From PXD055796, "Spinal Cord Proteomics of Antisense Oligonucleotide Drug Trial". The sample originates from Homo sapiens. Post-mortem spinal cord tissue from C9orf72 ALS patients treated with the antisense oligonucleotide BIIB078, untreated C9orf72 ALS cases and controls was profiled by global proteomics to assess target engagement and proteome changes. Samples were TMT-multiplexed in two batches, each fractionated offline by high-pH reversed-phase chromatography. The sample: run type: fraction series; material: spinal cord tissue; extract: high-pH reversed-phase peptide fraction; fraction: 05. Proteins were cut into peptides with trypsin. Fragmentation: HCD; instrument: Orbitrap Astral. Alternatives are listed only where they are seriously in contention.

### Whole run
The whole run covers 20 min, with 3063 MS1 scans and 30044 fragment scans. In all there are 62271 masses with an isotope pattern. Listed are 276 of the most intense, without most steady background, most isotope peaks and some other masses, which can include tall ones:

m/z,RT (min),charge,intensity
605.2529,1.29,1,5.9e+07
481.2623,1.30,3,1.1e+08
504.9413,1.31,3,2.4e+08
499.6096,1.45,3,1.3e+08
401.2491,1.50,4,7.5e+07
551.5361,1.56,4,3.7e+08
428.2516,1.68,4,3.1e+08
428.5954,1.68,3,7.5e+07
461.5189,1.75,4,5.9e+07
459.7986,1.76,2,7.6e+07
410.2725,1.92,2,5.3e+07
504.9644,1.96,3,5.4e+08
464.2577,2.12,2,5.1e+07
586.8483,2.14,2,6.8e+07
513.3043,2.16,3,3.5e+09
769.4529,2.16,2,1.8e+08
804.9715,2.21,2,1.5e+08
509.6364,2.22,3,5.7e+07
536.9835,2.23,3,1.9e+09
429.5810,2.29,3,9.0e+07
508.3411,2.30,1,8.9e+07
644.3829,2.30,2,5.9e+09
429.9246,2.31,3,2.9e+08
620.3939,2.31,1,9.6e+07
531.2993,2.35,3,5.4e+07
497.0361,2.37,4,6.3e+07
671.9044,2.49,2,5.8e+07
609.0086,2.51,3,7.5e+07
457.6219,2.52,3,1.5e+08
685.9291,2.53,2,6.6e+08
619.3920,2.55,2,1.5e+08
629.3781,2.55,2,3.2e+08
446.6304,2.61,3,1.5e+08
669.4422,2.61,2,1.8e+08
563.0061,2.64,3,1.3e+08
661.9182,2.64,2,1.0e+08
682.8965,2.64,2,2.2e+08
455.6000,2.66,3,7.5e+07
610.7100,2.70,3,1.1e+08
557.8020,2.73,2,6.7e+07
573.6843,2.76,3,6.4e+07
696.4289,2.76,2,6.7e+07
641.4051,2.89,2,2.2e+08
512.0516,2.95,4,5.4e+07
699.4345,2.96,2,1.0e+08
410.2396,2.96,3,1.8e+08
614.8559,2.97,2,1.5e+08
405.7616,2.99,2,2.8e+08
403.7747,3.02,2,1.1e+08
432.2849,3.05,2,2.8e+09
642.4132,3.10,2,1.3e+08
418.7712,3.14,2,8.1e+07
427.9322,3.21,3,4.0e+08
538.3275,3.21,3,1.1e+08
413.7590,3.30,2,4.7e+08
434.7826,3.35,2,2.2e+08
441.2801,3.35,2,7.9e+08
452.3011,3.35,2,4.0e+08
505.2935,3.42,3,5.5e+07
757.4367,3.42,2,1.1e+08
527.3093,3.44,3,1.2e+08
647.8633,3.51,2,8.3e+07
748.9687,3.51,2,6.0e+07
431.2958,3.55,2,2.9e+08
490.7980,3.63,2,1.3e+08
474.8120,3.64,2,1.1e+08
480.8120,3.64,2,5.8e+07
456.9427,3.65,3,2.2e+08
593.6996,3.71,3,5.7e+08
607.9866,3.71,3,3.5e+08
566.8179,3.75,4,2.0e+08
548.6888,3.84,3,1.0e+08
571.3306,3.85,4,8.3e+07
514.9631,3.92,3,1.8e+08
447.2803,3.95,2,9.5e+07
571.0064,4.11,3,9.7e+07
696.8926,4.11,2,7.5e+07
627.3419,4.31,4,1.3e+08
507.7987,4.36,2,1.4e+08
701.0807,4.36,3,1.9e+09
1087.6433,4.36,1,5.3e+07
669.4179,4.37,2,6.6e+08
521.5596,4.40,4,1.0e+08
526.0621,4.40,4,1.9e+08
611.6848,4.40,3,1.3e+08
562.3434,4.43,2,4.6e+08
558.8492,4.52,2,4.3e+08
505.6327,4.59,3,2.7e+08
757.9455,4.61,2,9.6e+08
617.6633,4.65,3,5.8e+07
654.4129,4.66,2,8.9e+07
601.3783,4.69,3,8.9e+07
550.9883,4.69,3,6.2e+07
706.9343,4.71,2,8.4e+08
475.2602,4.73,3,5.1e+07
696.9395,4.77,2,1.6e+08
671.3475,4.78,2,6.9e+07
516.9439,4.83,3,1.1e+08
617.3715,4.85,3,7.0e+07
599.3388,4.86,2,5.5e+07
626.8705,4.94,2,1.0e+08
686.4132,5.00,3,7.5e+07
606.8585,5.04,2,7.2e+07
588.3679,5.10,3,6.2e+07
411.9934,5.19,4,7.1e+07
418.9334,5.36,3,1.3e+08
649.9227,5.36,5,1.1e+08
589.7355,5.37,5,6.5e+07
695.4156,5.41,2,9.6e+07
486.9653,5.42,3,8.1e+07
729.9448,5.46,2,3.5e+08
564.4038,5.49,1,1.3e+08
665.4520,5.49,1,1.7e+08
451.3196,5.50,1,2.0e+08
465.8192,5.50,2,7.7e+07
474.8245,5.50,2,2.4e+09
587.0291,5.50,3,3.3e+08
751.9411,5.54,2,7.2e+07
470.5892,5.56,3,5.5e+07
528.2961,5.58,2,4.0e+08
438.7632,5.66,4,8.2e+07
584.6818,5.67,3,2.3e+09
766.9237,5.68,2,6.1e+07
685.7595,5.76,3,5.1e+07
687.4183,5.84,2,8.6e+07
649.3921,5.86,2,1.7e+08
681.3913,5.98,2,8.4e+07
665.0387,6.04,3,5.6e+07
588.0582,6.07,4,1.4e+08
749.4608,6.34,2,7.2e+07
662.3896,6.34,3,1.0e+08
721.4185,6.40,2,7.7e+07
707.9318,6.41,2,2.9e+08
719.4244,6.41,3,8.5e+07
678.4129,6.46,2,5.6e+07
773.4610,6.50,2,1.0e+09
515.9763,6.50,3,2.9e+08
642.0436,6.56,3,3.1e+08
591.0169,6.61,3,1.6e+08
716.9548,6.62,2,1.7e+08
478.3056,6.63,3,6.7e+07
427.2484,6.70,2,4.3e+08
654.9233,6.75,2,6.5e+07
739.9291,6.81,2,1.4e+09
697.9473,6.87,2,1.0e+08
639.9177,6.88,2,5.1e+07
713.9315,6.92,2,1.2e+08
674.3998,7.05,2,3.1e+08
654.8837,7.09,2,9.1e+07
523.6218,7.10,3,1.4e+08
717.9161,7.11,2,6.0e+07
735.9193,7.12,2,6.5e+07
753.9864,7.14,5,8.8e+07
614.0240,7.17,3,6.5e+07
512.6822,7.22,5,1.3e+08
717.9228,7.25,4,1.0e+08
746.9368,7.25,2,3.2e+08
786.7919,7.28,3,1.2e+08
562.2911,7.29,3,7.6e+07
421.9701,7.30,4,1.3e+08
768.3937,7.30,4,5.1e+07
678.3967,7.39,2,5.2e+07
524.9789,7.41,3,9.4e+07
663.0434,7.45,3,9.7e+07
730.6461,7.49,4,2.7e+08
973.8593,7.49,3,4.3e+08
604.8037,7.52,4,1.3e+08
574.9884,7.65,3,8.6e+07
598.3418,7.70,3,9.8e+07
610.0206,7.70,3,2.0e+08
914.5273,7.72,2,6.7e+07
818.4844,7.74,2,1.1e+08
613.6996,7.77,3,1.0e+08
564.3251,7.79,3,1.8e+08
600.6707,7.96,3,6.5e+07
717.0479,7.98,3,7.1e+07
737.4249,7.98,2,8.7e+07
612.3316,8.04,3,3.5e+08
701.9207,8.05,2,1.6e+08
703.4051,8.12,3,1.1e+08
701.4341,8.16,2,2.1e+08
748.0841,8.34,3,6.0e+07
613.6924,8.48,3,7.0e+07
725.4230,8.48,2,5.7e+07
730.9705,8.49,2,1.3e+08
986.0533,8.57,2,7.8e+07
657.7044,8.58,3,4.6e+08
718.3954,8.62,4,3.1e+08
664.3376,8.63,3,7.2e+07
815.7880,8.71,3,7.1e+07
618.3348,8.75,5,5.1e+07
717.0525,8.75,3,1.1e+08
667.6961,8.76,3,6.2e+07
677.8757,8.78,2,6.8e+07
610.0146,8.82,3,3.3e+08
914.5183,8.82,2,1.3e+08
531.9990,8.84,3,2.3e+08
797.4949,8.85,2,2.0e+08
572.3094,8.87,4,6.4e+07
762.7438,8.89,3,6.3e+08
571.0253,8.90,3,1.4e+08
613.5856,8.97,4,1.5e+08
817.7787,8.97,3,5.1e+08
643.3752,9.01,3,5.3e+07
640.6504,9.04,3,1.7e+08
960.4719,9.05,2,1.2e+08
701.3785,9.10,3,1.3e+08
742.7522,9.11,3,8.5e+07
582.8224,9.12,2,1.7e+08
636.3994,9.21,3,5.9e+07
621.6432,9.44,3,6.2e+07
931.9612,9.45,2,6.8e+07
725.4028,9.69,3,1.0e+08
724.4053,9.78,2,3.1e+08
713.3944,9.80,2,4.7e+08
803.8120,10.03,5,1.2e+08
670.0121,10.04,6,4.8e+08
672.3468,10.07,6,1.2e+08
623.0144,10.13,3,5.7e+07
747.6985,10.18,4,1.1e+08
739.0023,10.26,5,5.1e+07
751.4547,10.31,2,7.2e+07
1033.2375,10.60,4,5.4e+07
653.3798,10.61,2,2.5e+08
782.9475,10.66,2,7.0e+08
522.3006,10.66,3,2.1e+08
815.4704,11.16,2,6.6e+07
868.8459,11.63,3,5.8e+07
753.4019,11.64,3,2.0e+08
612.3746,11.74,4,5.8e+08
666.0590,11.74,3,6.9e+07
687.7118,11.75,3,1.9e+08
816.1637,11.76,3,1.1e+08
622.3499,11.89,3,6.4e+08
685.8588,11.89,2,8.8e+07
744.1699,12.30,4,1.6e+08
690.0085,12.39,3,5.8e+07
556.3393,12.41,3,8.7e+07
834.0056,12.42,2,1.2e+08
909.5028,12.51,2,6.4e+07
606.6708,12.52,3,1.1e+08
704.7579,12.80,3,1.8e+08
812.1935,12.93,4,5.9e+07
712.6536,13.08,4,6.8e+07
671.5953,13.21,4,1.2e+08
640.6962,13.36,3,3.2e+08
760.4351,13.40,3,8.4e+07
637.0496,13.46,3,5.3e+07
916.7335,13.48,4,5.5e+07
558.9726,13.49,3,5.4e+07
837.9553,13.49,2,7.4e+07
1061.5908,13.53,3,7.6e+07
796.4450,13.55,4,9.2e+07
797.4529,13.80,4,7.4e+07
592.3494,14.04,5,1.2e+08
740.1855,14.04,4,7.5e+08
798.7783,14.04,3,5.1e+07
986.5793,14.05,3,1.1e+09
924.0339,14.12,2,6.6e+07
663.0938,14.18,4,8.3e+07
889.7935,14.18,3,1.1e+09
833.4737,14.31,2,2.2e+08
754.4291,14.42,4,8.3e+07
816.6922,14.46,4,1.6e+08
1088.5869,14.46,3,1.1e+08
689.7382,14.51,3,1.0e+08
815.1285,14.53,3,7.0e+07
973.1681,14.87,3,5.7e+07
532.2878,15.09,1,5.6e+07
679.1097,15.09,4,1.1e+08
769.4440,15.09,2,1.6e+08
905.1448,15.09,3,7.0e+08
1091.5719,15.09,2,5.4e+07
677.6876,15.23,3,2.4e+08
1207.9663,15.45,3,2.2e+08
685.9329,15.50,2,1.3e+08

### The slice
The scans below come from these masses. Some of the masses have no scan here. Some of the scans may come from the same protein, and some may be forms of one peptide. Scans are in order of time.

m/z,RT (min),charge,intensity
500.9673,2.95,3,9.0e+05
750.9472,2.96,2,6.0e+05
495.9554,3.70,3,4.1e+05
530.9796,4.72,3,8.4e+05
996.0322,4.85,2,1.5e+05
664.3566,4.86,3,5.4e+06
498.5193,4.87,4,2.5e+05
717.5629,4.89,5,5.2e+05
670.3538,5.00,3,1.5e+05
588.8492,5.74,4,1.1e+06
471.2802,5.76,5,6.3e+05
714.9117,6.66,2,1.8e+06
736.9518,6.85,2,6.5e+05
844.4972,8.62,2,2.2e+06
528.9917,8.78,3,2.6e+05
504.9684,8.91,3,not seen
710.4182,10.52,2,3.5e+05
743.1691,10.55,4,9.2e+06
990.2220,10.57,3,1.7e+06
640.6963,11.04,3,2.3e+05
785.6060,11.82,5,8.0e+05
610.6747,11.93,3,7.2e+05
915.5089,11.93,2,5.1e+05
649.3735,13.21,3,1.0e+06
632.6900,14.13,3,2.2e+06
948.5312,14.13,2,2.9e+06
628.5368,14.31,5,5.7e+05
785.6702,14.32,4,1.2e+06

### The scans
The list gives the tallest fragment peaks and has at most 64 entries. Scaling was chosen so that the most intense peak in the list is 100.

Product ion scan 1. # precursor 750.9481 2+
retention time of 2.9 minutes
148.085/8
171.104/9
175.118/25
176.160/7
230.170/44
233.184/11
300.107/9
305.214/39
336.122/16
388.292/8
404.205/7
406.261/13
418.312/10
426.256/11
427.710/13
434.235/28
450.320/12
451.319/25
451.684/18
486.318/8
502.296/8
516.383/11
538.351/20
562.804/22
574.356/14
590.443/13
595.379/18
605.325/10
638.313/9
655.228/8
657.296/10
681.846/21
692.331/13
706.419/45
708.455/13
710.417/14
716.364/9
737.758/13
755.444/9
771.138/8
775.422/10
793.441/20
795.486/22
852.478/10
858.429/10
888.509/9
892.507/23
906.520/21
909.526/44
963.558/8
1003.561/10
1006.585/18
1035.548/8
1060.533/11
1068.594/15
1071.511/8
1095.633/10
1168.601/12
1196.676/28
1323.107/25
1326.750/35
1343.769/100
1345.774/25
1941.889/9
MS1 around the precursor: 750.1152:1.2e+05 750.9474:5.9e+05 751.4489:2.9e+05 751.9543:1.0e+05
Possible peptides:
- (tmtpro)-TSVNSLGSK(tmtpro) - high, 99%
Source protein: Endonuclease domain-containing 1 protein (ENDOD1, O94919)
Peak assignments:
tag ion: 305.214
b1: 406.261
y1: 451.319
y2: 538.351
b3-H2O: 574.356
y3: 595.379
y4: 708.455
b5-H2O: 775.422
b5: 793.441
y5: 795.486
b6-H2O: 888.509
y6-NH3: 892.507
b6: 906.520
y6: 909.526
y8: 1095.633

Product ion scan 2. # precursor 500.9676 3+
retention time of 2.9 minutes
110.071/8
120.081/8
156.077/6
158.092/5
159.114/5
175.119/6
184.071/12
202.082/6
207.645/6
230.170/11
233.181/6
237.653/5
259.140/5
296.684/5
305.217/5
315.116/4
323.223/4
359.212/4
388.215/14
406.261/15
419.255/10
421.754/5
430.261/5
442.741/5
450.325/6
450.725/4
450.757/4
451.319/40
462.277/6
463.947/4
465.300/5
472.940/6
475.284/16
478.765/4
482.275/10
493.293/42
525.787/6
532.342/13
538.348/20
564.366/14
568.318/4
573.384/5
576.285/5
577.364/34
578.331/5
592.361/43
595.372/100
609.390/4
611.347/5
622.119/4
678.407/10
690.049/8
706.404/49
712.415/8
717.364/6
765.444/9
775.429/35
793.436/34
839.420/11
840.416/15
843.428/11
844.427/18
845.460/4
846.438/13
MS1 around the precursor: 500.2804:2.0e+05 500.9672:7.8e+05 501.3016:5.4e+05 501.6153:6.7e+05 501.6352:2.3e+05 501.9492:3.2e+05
The same neutral mass as scan 1, in a different charge state and at about the same time. Recurring here: that scan's b1, b5, y1, y2 and y3.
Possible peptides:
- (tmtpro)-TSVNSLGSK(tmtpro) - high, 99%
Source protein: Endonuclease domain-containing 1 protein (ENDOD1, O94919)
Peak assignments:
NS-H2O internal: 184.071
NS internal: 202.082
b1: 406.261
y1: 451.319
a2: 465.300
b2-H2O: 475.284
b2: 493.293
y2: 538.348
a3: 564.366
y3-H2O: 577.364
b3: 592.361
y3: 595.372
a4: 678.407
b4: 706.404
a5: 765.444
b5-H2O: 775.429
b5: 793.436

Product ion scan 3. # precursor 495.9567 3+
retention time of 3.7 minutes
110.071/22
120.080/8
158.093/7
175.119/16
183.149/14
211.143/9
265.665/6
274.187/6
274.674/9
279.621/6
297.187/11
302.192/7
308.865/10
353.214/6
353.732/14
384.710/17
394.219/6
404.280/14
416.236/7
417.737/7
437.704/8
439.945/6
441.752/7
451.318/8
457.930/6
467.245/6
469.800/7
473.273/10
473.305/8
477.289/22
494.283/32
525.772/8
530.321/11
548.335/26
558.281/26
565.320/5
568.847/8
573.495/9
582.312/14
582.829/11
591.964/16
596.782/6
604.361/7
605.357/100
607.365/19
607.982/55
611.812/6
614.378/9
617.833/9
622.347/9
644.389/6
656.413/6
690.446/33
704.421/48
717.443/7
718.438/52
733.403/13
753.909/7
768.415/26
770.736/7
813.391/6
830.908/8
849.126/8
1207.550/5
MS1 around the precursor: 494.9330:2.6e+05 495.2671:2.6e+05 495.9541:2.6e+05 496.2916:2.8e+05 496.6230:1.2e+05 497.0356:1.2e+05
Possible peptides:
- (tmtpro)-VSGGLPLM(ox)HVR - high, 99%
Source protein: Intermembrane lipid transfer protein VPS13C (VPS13C, Q709C8)
Peak assignments:
Imm-H: 110.071
y1-NH3: 158.093
y1: 175.119
y2: 274.187
y6++: 384.710
y3-NH3: 394.219
b1: 404.280
b2-H2O: 473.305
y4-CH4SO: 494.283
b3-H2O: 530.321
b3: 548.335
y4: 558.281
b4: 605.357
y5-CH4SO: 607.365
a5: 690.446
y6-CH4SO: 704.421
b5: 718.438
y6: 768.415

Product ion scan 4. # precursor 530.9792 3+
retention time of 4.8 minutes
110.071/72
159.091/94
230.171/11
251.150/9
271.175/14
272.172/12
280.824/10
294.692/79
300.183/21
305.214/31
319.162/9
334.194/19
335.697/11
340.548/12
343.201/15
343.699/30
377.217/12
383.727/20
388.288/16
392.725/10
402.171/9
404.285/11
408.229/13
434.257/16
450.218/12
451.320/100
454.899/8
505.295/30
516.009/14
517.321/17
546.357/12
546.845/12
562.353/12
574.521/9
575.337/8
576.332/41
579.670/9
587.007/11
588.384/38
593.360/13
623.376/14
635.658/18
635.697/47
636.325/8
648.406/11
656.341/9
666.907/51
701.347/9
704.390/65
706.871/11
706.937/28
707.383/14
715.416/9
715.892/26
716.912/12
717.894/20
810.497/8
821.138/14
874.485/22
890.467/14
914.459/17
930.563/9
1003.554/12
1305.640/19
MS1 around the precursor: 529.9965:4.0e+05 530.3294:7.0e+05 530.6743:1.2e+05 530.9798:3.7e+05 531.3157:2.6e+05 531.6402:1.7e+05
Possible peptides:
- (tmtpro)-EAAQWLHK(tmtpro) - high, 99%
Source protein: 1-acyl-sn-glycerol-3-phosphate acyltransferase gamma (AGPAT3, Q9NRZ7)
Peak assignments:
Imm-H: 110.071
Imm-W: 159.091
LH internal: 251.150
y2++: 294.692
tag ion: 305.214
b1: 434.257
y1: 451.320
b2: 505.295
b3: 576.332
y2: 588.384
b4: 704.390
b5: 890.467
b6: 1003.554

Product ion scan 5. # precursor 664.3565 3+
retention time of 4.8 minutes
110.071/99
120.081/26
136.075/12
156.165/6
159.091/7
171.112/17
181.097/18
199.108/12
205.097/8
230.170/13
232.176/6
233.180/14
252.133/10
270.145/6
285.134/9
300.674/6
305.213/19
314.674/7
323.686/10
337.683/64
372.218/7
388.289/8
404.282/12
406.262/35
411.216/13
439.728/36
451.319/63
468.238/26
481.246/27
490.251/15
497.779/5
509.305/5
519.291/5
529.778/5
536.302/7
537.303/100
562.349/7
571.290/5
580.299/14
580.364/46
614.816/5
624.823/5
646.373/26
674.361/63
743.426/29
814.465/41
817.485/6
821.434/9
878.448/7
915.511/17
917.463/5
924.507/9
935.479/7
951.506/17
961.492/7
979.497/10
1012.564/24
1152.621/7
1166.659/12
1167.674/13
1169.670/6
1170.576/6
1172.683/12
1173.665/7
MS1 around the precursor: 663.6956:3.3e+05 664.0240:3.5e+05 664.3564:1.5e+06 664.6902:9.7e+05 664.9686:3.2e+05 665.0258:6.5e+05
Possible peptides:
- (tmtpro)-TMHFGTPTAYEK(tmtpro) - high, 99%
Source protein: Xaa-Pro aminopeptidase 1 (XPNPEP1, Q9NQW7)
Peak assignments:
Imm-H: 110.071
Imm-F: 120.081
Imm-Y: 136.075
TP-CO internal: 171.112
TP-H2O internal: 181.097
TP internal: 199.108
FG internal: 205.097
PTA-H2O internal: 252.133
PTA internal: 270.145
HF internal: 285.134
tag ion: 305.213
b3++: 337.683
y3++: 372.218
b1: 406.262
b4++: 411.216
b5++: 439.728
y1: 451.319
b6-H2O++: 481.246
b6++: 490.251
y6-H2O++: 497.779
a2: 509.305
b2-H2O: 519.291
b7-H2O++: 529.778
b2: 537.303
y2-H2O: 562.349
b8-H2O++: 580.299
y2: 580.364
b9++: 624.823
a3: 646.373
b3: 674.361
y3: 743.426
y4: 814.465
b4: 821.434
b5: 878.448
y5: 915.511
a6: 951.506
b6-H2O: 961.492
b6: 979.497
y6: 1012.564
y8-H2O: 1152.621

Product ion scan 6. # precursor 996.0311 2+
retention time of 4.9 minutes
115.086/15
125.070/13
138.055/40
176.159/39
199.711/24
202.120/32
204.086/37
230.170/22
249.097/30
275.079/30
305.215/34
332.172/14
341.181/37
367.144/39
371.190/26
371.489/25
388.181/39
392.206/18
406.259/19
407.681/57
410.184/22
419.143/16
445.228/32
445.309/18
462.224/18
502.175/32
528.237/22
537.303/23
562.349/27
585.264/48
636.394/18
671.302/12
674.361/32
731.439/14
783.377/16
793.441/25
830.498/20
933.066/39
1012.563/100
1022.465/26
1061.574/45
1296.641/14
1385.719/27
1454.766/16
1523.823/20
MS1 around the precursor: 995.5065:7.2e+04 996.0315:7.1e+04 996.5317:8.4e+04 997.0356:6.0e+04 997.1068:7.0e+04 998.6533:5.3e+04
The same neutral mass as scan 5, at another charge and at about the same time. The peaks in common include scan 5's b1, b2, b3 and y6.
Possible peptides:
- (tmtpro)-TMHFGTPTAYEK(tmtpro) - fairly high, 90%
Source protein: Xaa-Pro aminopeptidase 1 (XPNPEP1, Q9NQW7)
Peak assignments:
tag ion: 305.215
b1: 406.259
b2: 537.303
y2-H2O: 562.349
b3: 674.361
y6: 1012.563
y10: 1454.766

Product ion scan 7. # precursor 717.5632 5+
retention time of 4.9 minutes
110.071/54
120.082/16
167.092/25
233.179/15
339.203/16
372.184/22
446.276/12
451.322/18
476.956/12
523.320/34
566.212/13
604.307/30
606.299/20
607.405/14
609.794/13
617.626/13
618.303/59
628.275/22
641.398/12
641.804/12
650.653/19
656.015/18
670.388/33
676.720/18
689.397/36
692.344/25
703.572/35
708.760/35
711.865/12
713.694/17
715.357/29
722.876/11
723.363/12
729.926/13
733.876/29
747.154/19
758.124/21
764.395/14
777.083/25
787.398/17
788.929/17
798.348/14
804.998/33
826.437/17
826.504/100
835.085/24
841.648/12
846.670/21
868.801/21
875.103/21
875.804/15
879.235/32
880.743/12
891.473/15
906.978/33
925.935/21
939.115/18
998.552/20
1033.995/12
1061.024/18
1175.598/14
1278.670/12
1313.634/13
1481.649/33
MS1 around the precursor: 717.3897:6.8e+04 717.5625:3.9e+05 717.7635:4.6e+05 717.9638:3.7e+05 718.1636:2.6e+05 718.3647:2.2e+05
Possible peptides:
- (tmtpro)-AFFPGHGGC(cam)PLQPK(tmtpro)PEGPGEDGHC(cam)ATVR - fairly high, 90%
Source protein: Plexin-B3 (PLXNB3, Q9ULL4)
Peak assignments:
Imm-H: 110.071
Imm-F: 120.082
PLQ internal: 339.203
y6++: 372.184
y4: 446.276
b2: 523.320
PGHGGC(cam) internal: 566.212
y5: 606.299
b9++: 618.303
y12++: 628.275
b3: 670.388
y17+++: 713.694
b11++: 723.363
b16+++: 777.083
b12++: 787.398
y22+++: 875.103
y17-H2O++: 1061.024
y14: 1481.649

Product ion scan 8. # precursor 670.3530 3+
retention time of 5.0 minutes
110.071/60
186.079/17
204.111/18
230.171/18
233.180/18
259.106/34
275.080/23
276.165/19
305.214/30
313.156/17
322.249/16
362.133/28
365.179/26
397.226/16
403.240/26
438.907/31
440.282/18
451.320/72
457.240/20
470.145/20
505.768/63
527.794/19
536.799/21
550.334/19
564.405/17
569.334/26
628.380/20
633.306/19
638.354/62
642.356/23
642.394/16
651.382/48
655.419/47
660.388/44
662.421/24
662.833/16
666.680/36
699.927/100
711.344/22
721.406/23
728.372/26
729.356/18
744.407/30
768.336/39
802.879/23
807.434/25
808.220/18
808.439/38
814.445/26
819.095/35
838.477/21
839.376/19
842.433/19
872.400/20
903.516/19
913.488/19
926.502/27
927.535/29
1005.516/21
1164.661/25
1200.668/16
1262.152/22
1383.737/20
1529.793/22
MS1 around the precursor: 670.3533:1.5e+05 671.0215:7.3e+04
Possible peptides:
- (tmtpro)-YTC(cam)IAGNSC(cam)NIK(tmtpro) - fairly high, 90%
Source protein: Inactive tyrosine-protein kinase 7 (PTK7, Q13308)
Peak assignments:
tag ion: 305.214
a1: 440.282
y1: 451.320
y2: 564.405
b3-H2O: 711.344
b3: 729.356
a4: 814.445
y4: 838.477
b4: 842.433

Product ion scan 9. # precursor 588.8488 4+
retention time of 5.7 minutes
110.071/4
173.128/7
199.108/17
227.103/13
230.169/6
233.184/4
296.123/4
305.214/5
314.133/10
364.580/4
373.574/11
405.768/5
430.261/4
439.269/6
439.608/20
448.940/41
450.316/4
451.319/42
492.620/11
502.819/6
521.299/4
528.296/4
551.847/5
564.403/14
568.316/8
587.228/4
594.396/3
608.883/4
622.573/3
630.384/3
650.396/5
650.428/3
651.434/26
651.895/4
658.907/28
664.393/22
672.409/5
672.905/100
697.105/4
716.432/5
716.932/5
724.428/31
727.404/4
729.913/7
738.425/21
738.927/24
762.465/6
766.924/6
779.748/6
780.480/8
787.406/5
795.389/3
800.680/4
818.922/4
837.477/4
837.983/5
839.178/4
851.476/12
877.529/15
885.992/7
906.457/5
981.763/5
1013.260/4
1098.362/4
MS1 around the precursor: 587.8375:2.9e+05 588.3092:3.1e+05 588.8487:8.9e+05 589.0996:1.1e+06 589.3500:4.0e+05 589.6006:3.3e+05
Possible peptides:
- (tmtpro)-RLPRPPPPEMPESLK(tmtpro) - high, 99%
Source protein: Solute carrier family 25 member 3 (SLC25A3, Q00325)
Peak assignments:
PE-CO internal: 199.108
PE internal: 227.103
PES-H2O internal: 296.123
tag ion: 305.214
PES internal: 314.133
b7+++: 373.574
b4-NH3++: 405.768
y5-H2O++: 430.261
y5++: 439.269
b9+++: 448.940
y1: 451.319
b10+++: 492.620
b6-NH3++: 502.819
y2: 564.403
y3: 651.434
b9-NH3++: 664.393
b9++: 672.905
b10-NH3++: 729.913
b10++: 738.425
b10++ isotope: 738.927
y4-H2O: 762.465
y4: 780.480
b12++: 851.476
y5: 877.529
b13-H2O++: 885.992

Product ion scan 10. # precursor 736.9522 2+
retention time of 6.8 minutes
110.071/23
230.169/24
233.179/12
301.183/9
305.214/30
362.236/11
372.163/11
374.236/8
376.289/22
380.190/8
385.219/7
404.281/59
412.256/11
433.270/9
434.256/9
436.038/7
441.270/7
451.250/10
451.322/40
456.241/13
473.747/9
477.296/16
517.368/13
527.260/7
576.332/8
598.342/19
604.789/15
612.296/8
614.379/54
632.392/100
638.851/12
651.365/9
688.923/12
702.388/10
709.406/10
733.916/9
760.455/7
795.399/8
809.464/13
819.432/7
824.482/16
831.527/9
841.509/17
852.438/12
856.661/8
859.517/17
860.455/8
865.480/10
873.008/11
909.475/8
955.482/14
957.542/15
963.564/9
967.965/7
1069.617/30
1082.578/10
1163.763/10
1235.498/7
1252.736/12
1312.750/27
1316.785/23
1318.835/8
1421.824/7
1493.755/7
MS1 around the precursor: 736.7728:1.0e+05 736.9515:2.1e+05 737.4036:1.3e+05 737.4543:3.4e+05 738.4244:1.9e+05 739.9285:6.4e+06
Possible peptides:
- (tmtpro)-VLDQVYK(tmtpro) - high, 99%
Source protein: Plexin-B3 (PLXNB3, Q9ULL4)
Peak assignments:
tag ion: 305.214
a1: 376.289
b1: 404.281
y1: 451.322
LDQV internal: 456.241
b2: 517.368
y2: 614.379
b3: 632.392
b4: 760.455
y4-NH3: 824.482
a5: 831.527
y4: 841.509
b5: 859.517
y6: 1069.617

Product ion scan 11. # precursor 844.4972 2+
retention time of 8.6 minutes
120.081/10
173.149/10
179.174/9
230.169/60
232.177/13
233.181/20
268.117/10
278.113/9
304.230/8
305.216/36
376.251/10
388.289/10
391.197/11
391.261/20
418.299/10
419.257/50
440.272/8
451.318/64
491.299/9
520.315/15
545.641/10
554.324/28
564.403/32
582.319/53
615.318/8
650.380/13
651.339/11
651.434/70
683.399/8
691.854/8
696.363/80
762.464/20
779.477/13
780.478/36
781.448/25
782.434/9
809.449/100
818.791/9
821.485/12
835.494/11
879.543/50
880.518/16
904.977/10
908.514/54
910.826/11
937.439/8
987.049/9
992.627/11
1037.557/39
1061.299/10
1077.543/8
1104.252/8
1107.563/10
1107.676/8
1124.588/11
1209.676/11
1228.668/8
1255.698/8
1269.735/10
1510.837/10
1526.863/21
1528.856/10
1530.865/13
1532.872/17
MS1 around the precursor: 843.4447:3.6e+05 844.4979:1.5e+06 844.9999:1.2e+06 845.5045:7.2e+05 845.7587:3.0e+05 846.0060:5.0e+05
Possible peptides:
- (tmtpro)-NYNLVESLK(tmtpro) - high, 99%
Source protein: Heparin cofactor 2 (SERPIND1, P05546)
Peak assignments:
YN internal: 278.113
tag ion: 305.216
YNL internal: 391.197
a1: 391.261
b1: 419.257
y5++: 440.272
y1: 451.318
a2: 554.324
y2: 564.403
b2: 582.319
y3: 651.434
b3: 696.363
y4-H2O: 762.464
y4: 780.478
a4: 781.448
b4: 809.449
p-H2O++: 835.494
y5: 879.543
a5: 880.518
b5: 908.514
y6: 992.627
b6: 1037.557
b7-NH3: 1107.563
b7: 1124.588
y8: 1269.735

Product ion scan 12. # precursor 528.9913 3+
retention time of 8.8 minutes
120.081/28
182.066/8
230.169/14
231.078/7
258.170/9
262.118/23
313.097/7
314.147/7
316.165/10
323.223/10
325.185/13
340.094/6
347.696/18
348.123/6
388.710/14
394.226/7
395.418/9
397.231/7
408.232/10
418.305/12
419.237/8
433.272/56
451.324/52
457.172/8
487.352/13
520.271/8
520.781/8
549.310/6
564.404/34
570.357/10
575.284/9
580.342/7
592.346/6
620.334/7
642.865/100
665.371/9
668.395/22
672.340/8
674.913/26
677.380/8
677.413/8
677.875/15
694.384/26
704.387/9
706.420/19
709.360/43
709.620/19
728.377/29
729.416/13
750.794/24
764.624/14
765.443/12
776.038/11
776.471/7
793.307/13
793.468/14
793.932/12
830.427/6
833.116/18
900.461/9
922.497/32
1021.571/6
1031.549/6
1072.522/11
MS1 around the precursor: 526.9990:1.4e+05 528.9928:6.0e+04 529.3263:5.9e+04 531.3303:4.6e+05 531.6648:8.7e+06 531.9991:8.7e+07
Possible peptides:
- (tmtpro)-QFNVEVLK(tmtpro) - high, 99%
Source protein: Protein furry homolog (FRY, Q5TBA9)
Peak assignments:
Imm-F: 120.081
b1: 433.272
y1: 451.324
y2: 564.404
b2: 580.342
b3: 694.384
b5: 922.497
b6: 1021.571

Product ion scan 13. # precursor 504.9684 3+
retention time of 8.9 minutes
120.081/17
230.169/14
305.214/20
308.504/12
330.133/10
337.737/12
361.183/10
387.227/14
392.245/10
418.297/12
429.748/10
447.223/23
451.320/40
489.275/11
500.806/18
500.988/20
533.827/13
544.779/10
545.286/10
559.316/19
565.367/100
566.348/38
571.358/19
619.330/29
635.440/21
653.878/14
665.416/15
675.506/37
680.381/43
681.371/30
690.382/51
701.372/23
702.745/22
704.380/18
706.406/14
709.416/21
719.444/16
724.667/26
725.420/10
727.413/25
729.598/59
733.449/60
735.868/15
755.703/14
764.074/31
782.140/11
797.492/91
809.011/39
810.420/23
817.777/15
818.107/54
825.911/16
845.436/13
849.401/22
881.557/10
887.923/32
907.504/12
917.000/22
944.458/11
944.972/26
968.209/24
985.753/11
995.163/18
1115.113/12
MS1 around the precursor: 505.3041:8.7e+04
Possible peptides:
- (tmtpro)-LFPAVDDK(tmtpro) - high, 99%
Source protein: WD repeat-containing protein 19 (WDR19, Q8NEZ3)
Peak assignments:
Imm-F: 120.081
tag ion: 305.214
b1: 418.297
y1: 451.320
b2: 565.367
y2: 566.348
y3: 681.371
b4: 733.449

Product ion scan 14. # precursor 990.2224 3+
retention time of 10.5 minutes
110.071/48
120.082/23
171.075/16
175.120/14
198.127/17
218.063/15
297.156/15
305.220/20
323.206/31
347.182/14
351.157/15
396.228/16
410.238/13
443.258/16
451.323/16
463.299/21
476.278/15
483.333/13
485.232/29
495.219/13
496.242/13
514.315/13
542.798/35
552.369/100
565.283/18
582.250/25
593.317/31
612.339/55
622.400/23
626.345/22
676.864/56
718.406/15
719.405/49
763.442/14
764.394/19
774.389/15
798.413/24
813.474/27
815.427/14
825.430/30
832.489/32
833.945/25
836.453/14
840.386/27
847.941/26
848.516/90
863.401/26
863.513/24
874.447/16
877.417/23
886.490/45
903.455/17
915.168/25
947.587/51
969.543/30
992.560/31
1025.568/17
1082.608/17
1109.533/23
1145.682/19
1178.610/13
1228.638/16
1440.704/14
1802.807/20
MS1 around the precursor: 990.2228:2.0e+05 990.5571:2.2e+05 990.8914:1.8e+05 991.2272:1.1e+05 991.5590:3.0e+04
Possible peptides:
- (tmtpro)-WIDIHNPATNEVIGRVPQATK(tmtpro) selected as M+1 - low, 45%
- (tmtpro)-WIDIHNPATN(deam)EVIGRVPQATK(tmtpro) - very low, 25%
- (tmtpro)-WIDIHN(deam)PATNEVIGRVPQATK(tmtpro) - very low, 15%
- (tmtpro)-WIDIHNPATNEVIGRVPQ(deam)ATK(tmtpro) - very low, 5%
Source protein: Methylmalonate-semialdehyde/malonate-semialdehyde dehydrogenase [acylating], mitochondrial (ALDH6A1, Q02252)
Peak assignments under the best match:
Imm-H: 110.071
PQA internal: 297.156
VPQA internal: 396.228
y1: 451.323
a1: 463.299
b5-H2O++: 476.278
y2: 552.369
b8++: 626.345
b9++: 676.864
b3: 719.405
b11++: 798.413
b4: 832.489
b12++: 847.941
y5: 848.516
y6: 947.587
b5: 969.543

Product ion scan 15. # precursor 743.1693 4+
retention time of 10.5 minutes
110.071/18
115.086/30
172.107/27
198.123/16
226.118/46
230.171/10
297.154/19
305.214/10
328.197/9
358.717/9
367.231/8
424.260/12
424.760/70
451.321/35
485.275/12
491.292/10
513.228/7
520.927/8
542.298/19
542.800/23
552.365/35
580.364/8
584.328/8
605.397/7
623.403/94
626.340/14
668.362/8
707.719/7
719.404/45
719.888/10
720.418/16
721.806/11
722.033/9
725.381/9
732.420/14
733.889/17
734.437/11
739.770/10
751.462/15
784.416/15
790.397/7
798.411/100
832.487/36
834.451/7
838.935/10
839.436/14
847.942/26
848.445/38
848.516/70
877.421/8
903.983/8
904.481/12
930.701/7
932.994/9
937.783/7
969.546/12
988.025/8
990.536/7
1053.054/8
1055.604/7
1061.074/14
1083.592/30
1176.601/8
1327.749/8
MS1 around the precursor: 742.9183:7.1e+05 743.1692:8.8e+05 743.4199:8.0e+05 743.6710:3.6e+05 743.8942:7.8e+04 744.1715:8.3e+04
Possible peptides:
- (tmtpro)-WIDIHNPATNEVIGRVPQATK(tmtpro) selected as M+2 - medium, 80%
- (tmtpro)-WIDIHNPATN(deam)EVIGRVPQATK(tmtpro) selected as M+1 - very low, 10%
Source protein: Methylmalonate-semialdehyde/malonate-semialdehyde dehydrogenase [acylating], mitochondrial (ALDH6A1, Q02252)
Peak assignments under the best match:
Imm-H: 110.071
PQ-CO internal: 198.123
PQ internal: 226.118
PQA internal: 297.154
tag ion: 305.214
y4-H2O++: 367.231
y5++: 424.760
y1: 451.321
b5++: 485.275
b1: 491.292
PATNE internal: 513.228
b6++: 542.298
b6++ isotope: 542.800
y2: 552.365
y3-H2O: 605.397
y3: 623.403
b8++: 626.340
b3: 719.404
b10-NH3++: 725.381
b10++: 733.889
y4-NH3: 734.437
y4: 751.462
b11++: 798.411
b4: 832.487
b12-H2O++: 838.935
b12-NH3++: 839.436
b12++: 847.942
b12++ isotope: 848.445
y5: 848.516
b13++: 904.481
b14++: 932.994
b5: 969.546
b6: 1083.592

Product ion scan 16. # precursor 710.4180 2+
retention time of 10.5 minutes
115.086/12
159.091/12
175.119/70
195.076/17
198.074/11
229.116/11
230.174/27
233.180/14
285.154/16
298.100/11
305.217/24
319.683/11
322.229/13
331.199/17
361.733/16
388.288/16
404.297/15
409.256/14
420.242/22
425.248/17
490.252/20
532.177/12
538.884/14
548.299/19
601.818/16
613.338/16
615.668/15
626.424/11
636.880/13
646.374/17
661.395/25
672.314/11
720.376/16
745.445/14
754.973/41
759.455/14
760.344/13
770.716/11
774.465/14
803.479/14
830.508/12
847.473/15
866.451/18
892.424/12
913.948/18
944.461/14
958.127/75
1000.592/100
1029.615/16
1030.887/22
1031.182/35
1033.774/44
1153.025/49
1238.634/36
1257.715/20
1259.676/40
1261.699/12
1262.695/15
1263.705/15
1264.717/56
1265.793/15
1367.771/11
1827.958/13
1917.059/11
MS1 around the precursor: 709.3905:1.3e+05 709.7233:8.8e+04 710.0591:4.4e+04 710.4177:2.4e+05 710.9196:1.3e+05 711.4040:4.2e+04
Possible peptides:
- (tmtpro)-DQLIWSVVR - high, 98%
Source protein: Intermembrane lipid transfer protein VPS13C (VPS13C, Q709C8)
Peak assignments:
Imm-W: 159.091
y1: 175.119
tag ion: 305.217
b1: 420.242
b2: 548.299
y5: 646.374
b3: 661.395
y6: 759.455
b4: 774.465
y8: 1000.592

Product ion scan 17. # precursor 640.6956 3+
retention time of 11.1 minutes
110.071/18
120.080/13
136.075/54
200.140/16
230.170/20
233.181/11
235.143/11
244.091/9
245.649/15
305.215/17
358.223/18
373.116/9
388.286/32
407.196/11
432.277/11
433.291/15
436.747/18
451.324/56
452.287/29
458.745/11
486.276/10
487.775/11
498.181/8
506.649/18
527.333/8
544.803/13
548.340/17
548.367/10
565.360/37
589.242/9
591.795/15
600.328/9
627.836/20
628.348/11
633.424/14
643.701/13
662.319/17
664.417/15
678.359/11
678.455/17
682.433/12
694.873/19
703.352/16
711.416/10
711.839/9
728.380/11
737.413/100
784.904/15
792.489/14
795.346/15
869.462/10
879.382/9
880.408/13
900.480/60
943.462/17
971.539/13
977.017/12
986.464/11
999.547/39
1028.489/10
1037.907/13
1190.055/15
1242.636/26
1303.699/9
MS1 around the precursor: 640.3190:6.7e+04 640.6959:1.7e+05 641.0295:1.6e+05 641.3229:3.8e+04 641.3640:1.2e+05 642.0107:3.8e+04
Possible peptides:
- (tmtpro)-FLGDYVENLNK(tmtpro) - high, 99%
Source protein: Intermembrane lipid transfer protein VPS13C (VPS13C, Q709C8)
Peak assignments:
Imm-F: 120.080
Imm-Y: 136.075
EN internal: 244.091
tag ion: 305.215
y1: 451.324
b1: 452.287
y2-NH3: 548.340
b2: 565.360
y9++: 678.359
y3: 678.455
b4: 737.413
y4: 792.489
b5: 900.480
b6: 999.547
b8: 1242.636

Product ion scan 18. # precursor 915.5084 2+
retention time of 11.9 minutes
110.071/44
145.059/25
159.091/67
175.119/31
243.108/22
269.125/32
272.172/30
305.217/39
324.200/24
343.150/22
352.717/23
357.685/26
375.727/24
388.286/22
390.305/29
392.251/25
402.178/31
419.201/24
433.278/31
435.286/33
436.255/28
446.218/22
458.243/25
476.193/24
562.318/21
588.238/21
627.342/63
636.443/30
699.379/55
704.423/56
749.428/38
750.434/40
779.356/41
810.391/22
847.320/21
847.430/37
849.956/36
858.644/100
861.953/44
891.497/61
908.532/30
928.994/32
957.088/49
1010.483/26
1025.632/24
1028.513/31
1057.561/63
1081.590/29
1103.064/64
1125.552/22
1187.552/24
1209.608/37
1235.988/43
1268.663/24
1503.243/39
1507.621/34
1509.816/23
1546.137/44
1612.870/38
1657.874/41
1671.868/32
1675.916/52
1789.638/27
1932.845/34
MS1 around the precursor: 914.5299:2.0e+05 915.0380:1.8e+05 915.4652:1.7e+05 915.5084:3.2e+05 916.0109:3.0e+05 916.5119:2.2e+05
Possible peptides:
- (tmtpro)-GTVAAVYDVTLNFR - fairly high, 90%
Source protein: 1-acyl-sn-glycerol-3-phosphate acyltransferase gamma (AGPAT3, Q9NRZ7)
Peak assignments:
y1: 175.119
y3-NH3: 419.201
a2: 435.286
b5: 704.423
y6: 749.428
y7-NH3: 847.430
y8-NH3: 1010.483
b8: 1081.590
y11: 1268.663

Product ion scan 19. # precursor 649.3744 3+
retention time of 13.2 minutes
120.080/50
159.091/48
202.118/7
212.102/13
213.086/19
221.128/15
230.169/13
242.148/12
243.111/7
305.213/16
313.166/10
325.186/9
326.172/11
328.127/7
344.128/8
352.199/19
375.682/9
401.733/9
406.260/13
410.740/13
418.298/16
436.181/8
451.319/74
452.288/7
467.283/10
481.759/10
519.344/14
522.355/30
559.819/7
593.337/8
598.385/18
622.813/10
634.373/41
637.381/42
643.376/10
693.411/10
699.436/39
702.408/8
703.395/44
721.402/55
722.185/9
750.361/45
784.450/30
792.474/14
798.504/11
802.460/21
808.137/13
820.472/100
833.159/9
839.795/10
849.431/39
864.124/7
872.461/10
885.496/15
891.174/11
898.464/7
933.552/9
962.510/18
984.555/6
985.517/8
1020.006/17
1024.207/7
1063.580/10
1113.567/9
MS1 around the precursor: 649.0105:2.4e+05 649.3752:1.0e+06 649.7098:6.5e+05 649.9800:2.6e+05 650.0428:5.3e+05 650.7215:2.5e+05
Possible peptides:
- (tmtpro)-TLDSVLQTFDAK(tmtpro) - high, 99%
Source protein: Sacsin (SACS, Q9NZJ4)
Peak assignments:
Imm-F: 120.080
LQ internal: 242.148
tag ion: 305.213
b1: 406.260
y1: 451.319
b2: 519.344
y2: 522.355
b3: 634.373
y3: 637.381
a4: 693.411
b4-H2O: 703.395
b4: 721.402
y4: 784.450
a5: 792.474
b5-H2O: 802.460
b5: 820.472
y5: 885.496
b6: 933.552

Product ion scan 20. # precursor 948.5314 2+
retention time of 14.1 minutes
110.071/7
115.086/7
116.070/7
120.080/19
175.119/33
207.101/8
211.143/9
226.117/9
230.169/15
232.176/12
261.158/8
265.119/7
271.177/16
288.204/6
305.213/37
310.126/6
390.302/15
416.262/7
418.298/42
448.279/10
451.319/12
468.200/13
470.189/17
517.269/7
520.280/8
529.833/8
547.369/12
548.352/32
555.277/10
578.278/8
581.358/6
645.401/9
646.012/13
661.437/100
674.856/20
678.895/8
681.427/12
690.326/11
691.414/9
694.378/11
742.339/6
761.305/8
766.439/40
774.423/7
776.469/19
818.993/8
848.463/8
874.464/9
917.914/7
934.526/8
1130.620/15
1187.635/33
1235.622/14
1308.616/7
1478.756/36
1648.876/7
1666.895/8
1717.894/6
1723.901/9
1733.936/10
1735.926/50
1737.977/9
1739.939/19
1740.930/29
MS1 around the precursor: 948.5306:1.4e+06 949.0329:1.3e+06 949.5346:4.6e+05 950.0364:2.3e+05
Possible peptides:
- (tmtpro)-IGSFGPQEDLLFLR - high, 99%
Source protein: Acetyl-CoA carboxylase 1 (ACACA, Q13085)
Peak assignments:
Imm-F: 120.080
y1: 175.119
PQ internal: 226.117
LF internal: 261.158
y2-NH3: 271.177
y2: 288.204
tag ion: 305.213
a1: 390.302
b1: 418.298
PQED internal: 470.189
y4: 548.352
y5: 661.437
b4-H2O: 691.414
b5: 766.439
y6: 776.469
y9: 1130.620
y10: 1187.635
b9: 1235.622
y13: 1478.756

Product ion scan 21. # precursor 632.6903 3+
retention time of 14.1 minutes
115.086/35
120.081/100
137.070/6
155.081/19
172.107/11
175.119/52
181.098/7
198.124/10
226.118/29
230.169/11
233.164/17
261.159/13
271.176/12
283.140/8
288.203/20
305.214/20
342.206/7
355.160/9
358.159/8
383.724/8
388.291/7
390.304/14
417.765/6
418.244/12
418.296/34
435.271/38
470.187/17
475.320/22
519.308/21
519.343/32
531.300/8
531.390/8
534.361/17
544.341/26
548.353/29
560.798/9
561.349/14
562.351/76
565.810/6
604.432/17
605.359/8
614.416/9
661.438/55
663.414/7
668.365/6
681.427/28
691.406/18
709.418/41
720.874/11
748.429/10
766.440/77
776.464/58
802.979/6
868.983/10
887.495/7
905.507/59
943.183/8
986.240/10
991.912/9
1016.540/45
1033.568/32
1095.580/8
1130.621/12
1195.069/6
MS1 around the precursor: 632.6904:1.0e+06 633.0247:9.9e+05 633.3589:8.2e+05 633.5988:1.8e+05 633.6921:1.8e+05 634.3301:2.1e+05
Same neutral mass as scan 20, at another charge and at about the same time. Recurring here: scan 20's b1, b5, y1, y2, y4, y5, y6 and y9.
Possible peptides:
- (tmtpro)-IGSFGPQEDLLFLR - high, 99%
Source protein: Acetyl-CoA carboxylase 1 (ACACA, Q13085)
Peak assignments:
Imm-F: 120.081
GP internal: 155.081
y1: 175.119
PQ-CO internal: 198.124
PQ internal: 226.118
LF-CO internal: 233.164
LF internal: 261.159
y2-NH3: 271.176
GPQ internal: 283.140
y2: 288.203
tag ion: 305.214
PQE internal: 355.160
EDL internal: 358.159
a1: 390.304
y3-NH3: 418.244
b1: 418.296
y3: 435.271
PQED internal: 470.187
b2: 475.320
a3: 534.361
b3-H2O: 544.341
y4: 548.353
b3: 562.351
y9++: 565.810
y5: 661.438
a4: 681.427
b4-H2O: 691.406
b4: 709.418
b5-H2O: 748.429
b5: 766.440
y6: 776.464
y7-H2O: 887.495
y7: 905.507
y8-NH3: 1016.540
y8: 1033.568
y9: 1130.621

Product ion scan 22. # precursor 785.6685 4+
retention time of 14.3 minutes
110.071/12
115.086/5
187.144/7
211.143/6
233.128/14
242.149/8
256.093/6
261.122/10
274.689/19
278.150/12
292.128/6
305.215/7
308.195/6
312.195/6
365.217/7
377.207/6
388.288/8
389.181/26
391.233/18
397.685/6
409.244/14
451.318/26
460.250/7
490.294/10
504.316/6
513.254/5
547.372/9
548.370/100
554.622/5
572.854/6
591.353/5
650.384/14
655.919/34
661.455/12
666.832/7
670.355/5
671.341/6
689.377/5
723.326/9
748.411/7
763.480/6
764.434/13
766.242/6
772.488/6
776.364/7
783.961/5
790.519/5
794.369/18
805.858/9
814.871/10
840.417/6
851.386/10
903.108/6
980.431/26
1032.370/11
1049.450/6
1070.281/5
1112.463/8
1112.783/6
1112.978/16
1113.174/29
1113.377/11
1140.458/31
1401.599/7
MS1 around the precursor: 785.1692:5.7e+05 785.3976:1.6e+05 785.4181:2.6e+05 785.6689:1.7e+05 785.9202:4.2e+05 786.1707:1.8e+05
Possible peptides:
- (tmtpro)-C(cam)EEAGEC(cam)PYQVSLPPLTIQLPK(tmtpro) selected as M+2 - fairly high, 90%
Source protein: Fibroleukin (FGL2, Q14314)
Peak assignments:
y2++: 274.689
tag ion: 305.215
LPP internal: 308.195
PYQ internal: 389.181
PPLT internal: 409.244
y1: 451.318
y2: 548.370
PPLTIQ internal: 650.384
y9++: 655.919
y3: 661.455
b3: 723.326
y4-NH3: 772.488
b4: 794.369
b5: 851.386
b6: 980.431
a7: 1112.463
b7: 1140.458

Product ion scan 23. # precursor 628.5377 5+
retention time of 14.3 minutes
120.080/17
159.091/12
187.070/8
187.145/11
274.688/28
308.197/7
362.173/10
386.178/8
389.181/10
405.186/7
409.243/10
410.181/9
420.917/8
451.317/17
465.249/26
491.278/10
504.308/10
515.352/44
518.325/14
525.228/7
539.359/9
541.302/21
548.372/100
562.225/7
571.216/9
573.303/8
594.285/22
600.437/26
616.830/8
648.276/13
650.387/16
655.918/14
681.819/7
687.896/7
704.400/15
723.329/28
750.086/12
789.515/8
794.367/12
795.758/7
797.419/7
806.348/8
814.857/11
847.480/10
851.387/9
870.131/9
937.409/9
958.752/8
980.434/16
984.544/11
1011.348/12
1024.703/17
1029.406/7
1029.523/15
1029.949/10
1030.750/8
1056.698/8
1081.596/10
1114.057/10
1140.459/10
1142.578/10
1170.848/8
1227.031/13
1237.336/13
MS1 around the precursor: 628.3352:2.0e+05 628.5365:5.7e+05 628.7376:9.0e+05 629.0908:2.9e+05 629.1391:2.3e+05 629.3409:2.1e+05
Possible peptides:
- (tmtpro)-C(cam)EEAGEC(cam)PYQVSLPPLTIQLPK(tmtpro) selected as M+1 - high, 99%
Source protein: Fibroleukin (FGL2, Q14314)
Peak assignments:
y2++: 274.688
LPP internal: 308.197
PYQ internal: 389.181
PPLT internal: 409.243
y1: 451.317
b1: 465.249
y2: 548.372
b2: 594.285
PPLTIQ internal: 650.387
y9++: 655.918
b3: 723.329
y4: 789.515
b4: 794.367
b5: 851.387
b6: 980.434
b7: 1140.459

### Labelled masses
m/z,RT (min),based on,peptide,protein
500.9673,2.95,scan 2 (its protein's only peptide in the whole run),(tmtpro)-TSVNSLGSK(tmtpro),ENDOD1 (rests on one peptide)
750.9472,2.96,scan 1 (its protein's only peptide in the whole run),(tmtpro)-TSVNSLGSK(tmtpro),ENDOD1 (rests on one peptide)
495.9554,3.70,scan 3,(tmtpro)-VSGGLPLM(ox)HVR,VPS13C
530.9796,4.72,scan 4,(tmtpro)-EAAQWLHK(tmtpro),AGPAT3
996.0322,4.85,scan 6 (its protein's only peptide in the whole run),(tmtpro)-TMHFGTPTAYEK(tmtpro),XPNPEP1 (rests on one peptide)
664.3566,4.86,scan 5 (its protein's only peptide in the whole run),(tmtpro)-TMHFGTPTAYEK(tmtpro),XPNPEP1 (rests on one peptide)
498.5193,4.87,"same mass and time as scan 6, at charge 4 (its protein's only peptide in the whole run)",(tmtpro)-TMHFGTPTAYEK(tmtpro),XPNPEP1 (rests on one peptide)
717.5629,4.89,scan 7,(tmtpro)-AFFPGHGGC(cam)PLQPK(tmtpro)PEGPGEDGHC(cam)ATVR,PLXNB3
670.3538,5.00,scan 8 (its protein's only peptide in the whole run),(tmtpro)-YTC(cam)IAGNSC(cam)NIK(tmtpro),PTK7 (rests on one peptide)
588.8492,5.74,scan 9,(tmtpro)-RLPRPPPPEMPESLK(tmtpro),SLC25A3
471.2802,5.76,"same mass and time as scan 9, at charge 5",(tmtpro)-RLPRPPPPEMPESLK(tmtpro),SLC25A3
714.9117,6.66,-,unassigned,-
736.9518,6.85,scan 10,(tmtpro)-VLDQVYK(tmtpro),PLXNB3
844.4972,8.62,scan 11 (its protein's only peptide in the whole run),(tmtpro)-NYNLVESLK(tmtpro),SERPIND1 (rests on one peptide)
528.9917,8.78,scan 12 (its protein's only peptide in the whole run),(tmtpro)-QFNVEVLK(tmtpro),FRY (rests on one peptide)
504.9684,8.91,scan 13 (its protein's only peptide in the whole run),(tmtpro)-LFPAVDDK(tmtpro),WDR19 (rests on one peptide)
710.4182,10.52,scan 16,(tmtpro)-DQLIWSVVR,VPS13C
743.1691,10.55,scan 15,(tmtpro)-WIDIHNPATNEVIGRVPQATK(tmtpro) selected as M+2 (uncertain),ALDH6A1
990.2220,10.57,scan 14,(tmtpro)-WIDIHNPATNEVIGRVPQATK(tmtpro) selected as M+1 (uncertain),ALDH6A1
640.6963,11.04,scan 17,(tmtpro)-FLGDYVENLNK(tmtpro),VPS13C
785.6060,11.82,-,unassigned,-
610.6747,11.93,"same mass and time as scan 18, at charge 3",(tmtpro)-GTVAAVYDVTLNFR,AGPAT3
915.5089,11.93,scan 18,(tmtpro)-GTVAAVYDVTLNFR,AGPAT3
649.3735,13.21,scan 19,(tmtpro)-TLDSVLQTFDAK(tmtpro),SACS
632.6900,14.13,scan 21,(tmtpro)-IGSFGPQEDLLFLR,ACACA
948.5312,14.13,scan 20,(tmtpro)-IGSFGPQEDLLFLR,ACACA
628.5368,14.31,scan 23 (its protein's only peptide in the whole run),(tmtpro)-C(cam)EEAGEC(cam)PYQVSLPPLTIQLPK(tmtpro) selected as M+1,FGL2 (rests on one peptide)
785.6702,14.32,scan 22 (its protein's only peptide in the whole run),(tmtpro)-C(cam)EEAGEC(cam)PYQVSLPPLTIQLPK(tmtpro) selected as M+2,FGL2 (rests on one peptide)

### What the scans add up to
- Scans 3, 16 and 17: 3 peptides of Intermembrane lipid transfer protein VPS13C (VPS13C, Q709C8). These scans cover residues 14-24, 806-816 and 3395-3403 of its 3753 residues.
- Scans 4 and 18: 2 peptides of 1-acyl-sn-glycerol-3-phosphate acyltransferase gamma (AGPAT3, Q9NRZ7). These scans cover residues 220-233 and 269-276 of its 376 residues.
- Scans 7 and 10: 2 peptides of Plexin-B3 (PLXNB3, Q9ULL4). These scans cover residues 1340-1367 and 1555-1561 of its 1909 residues.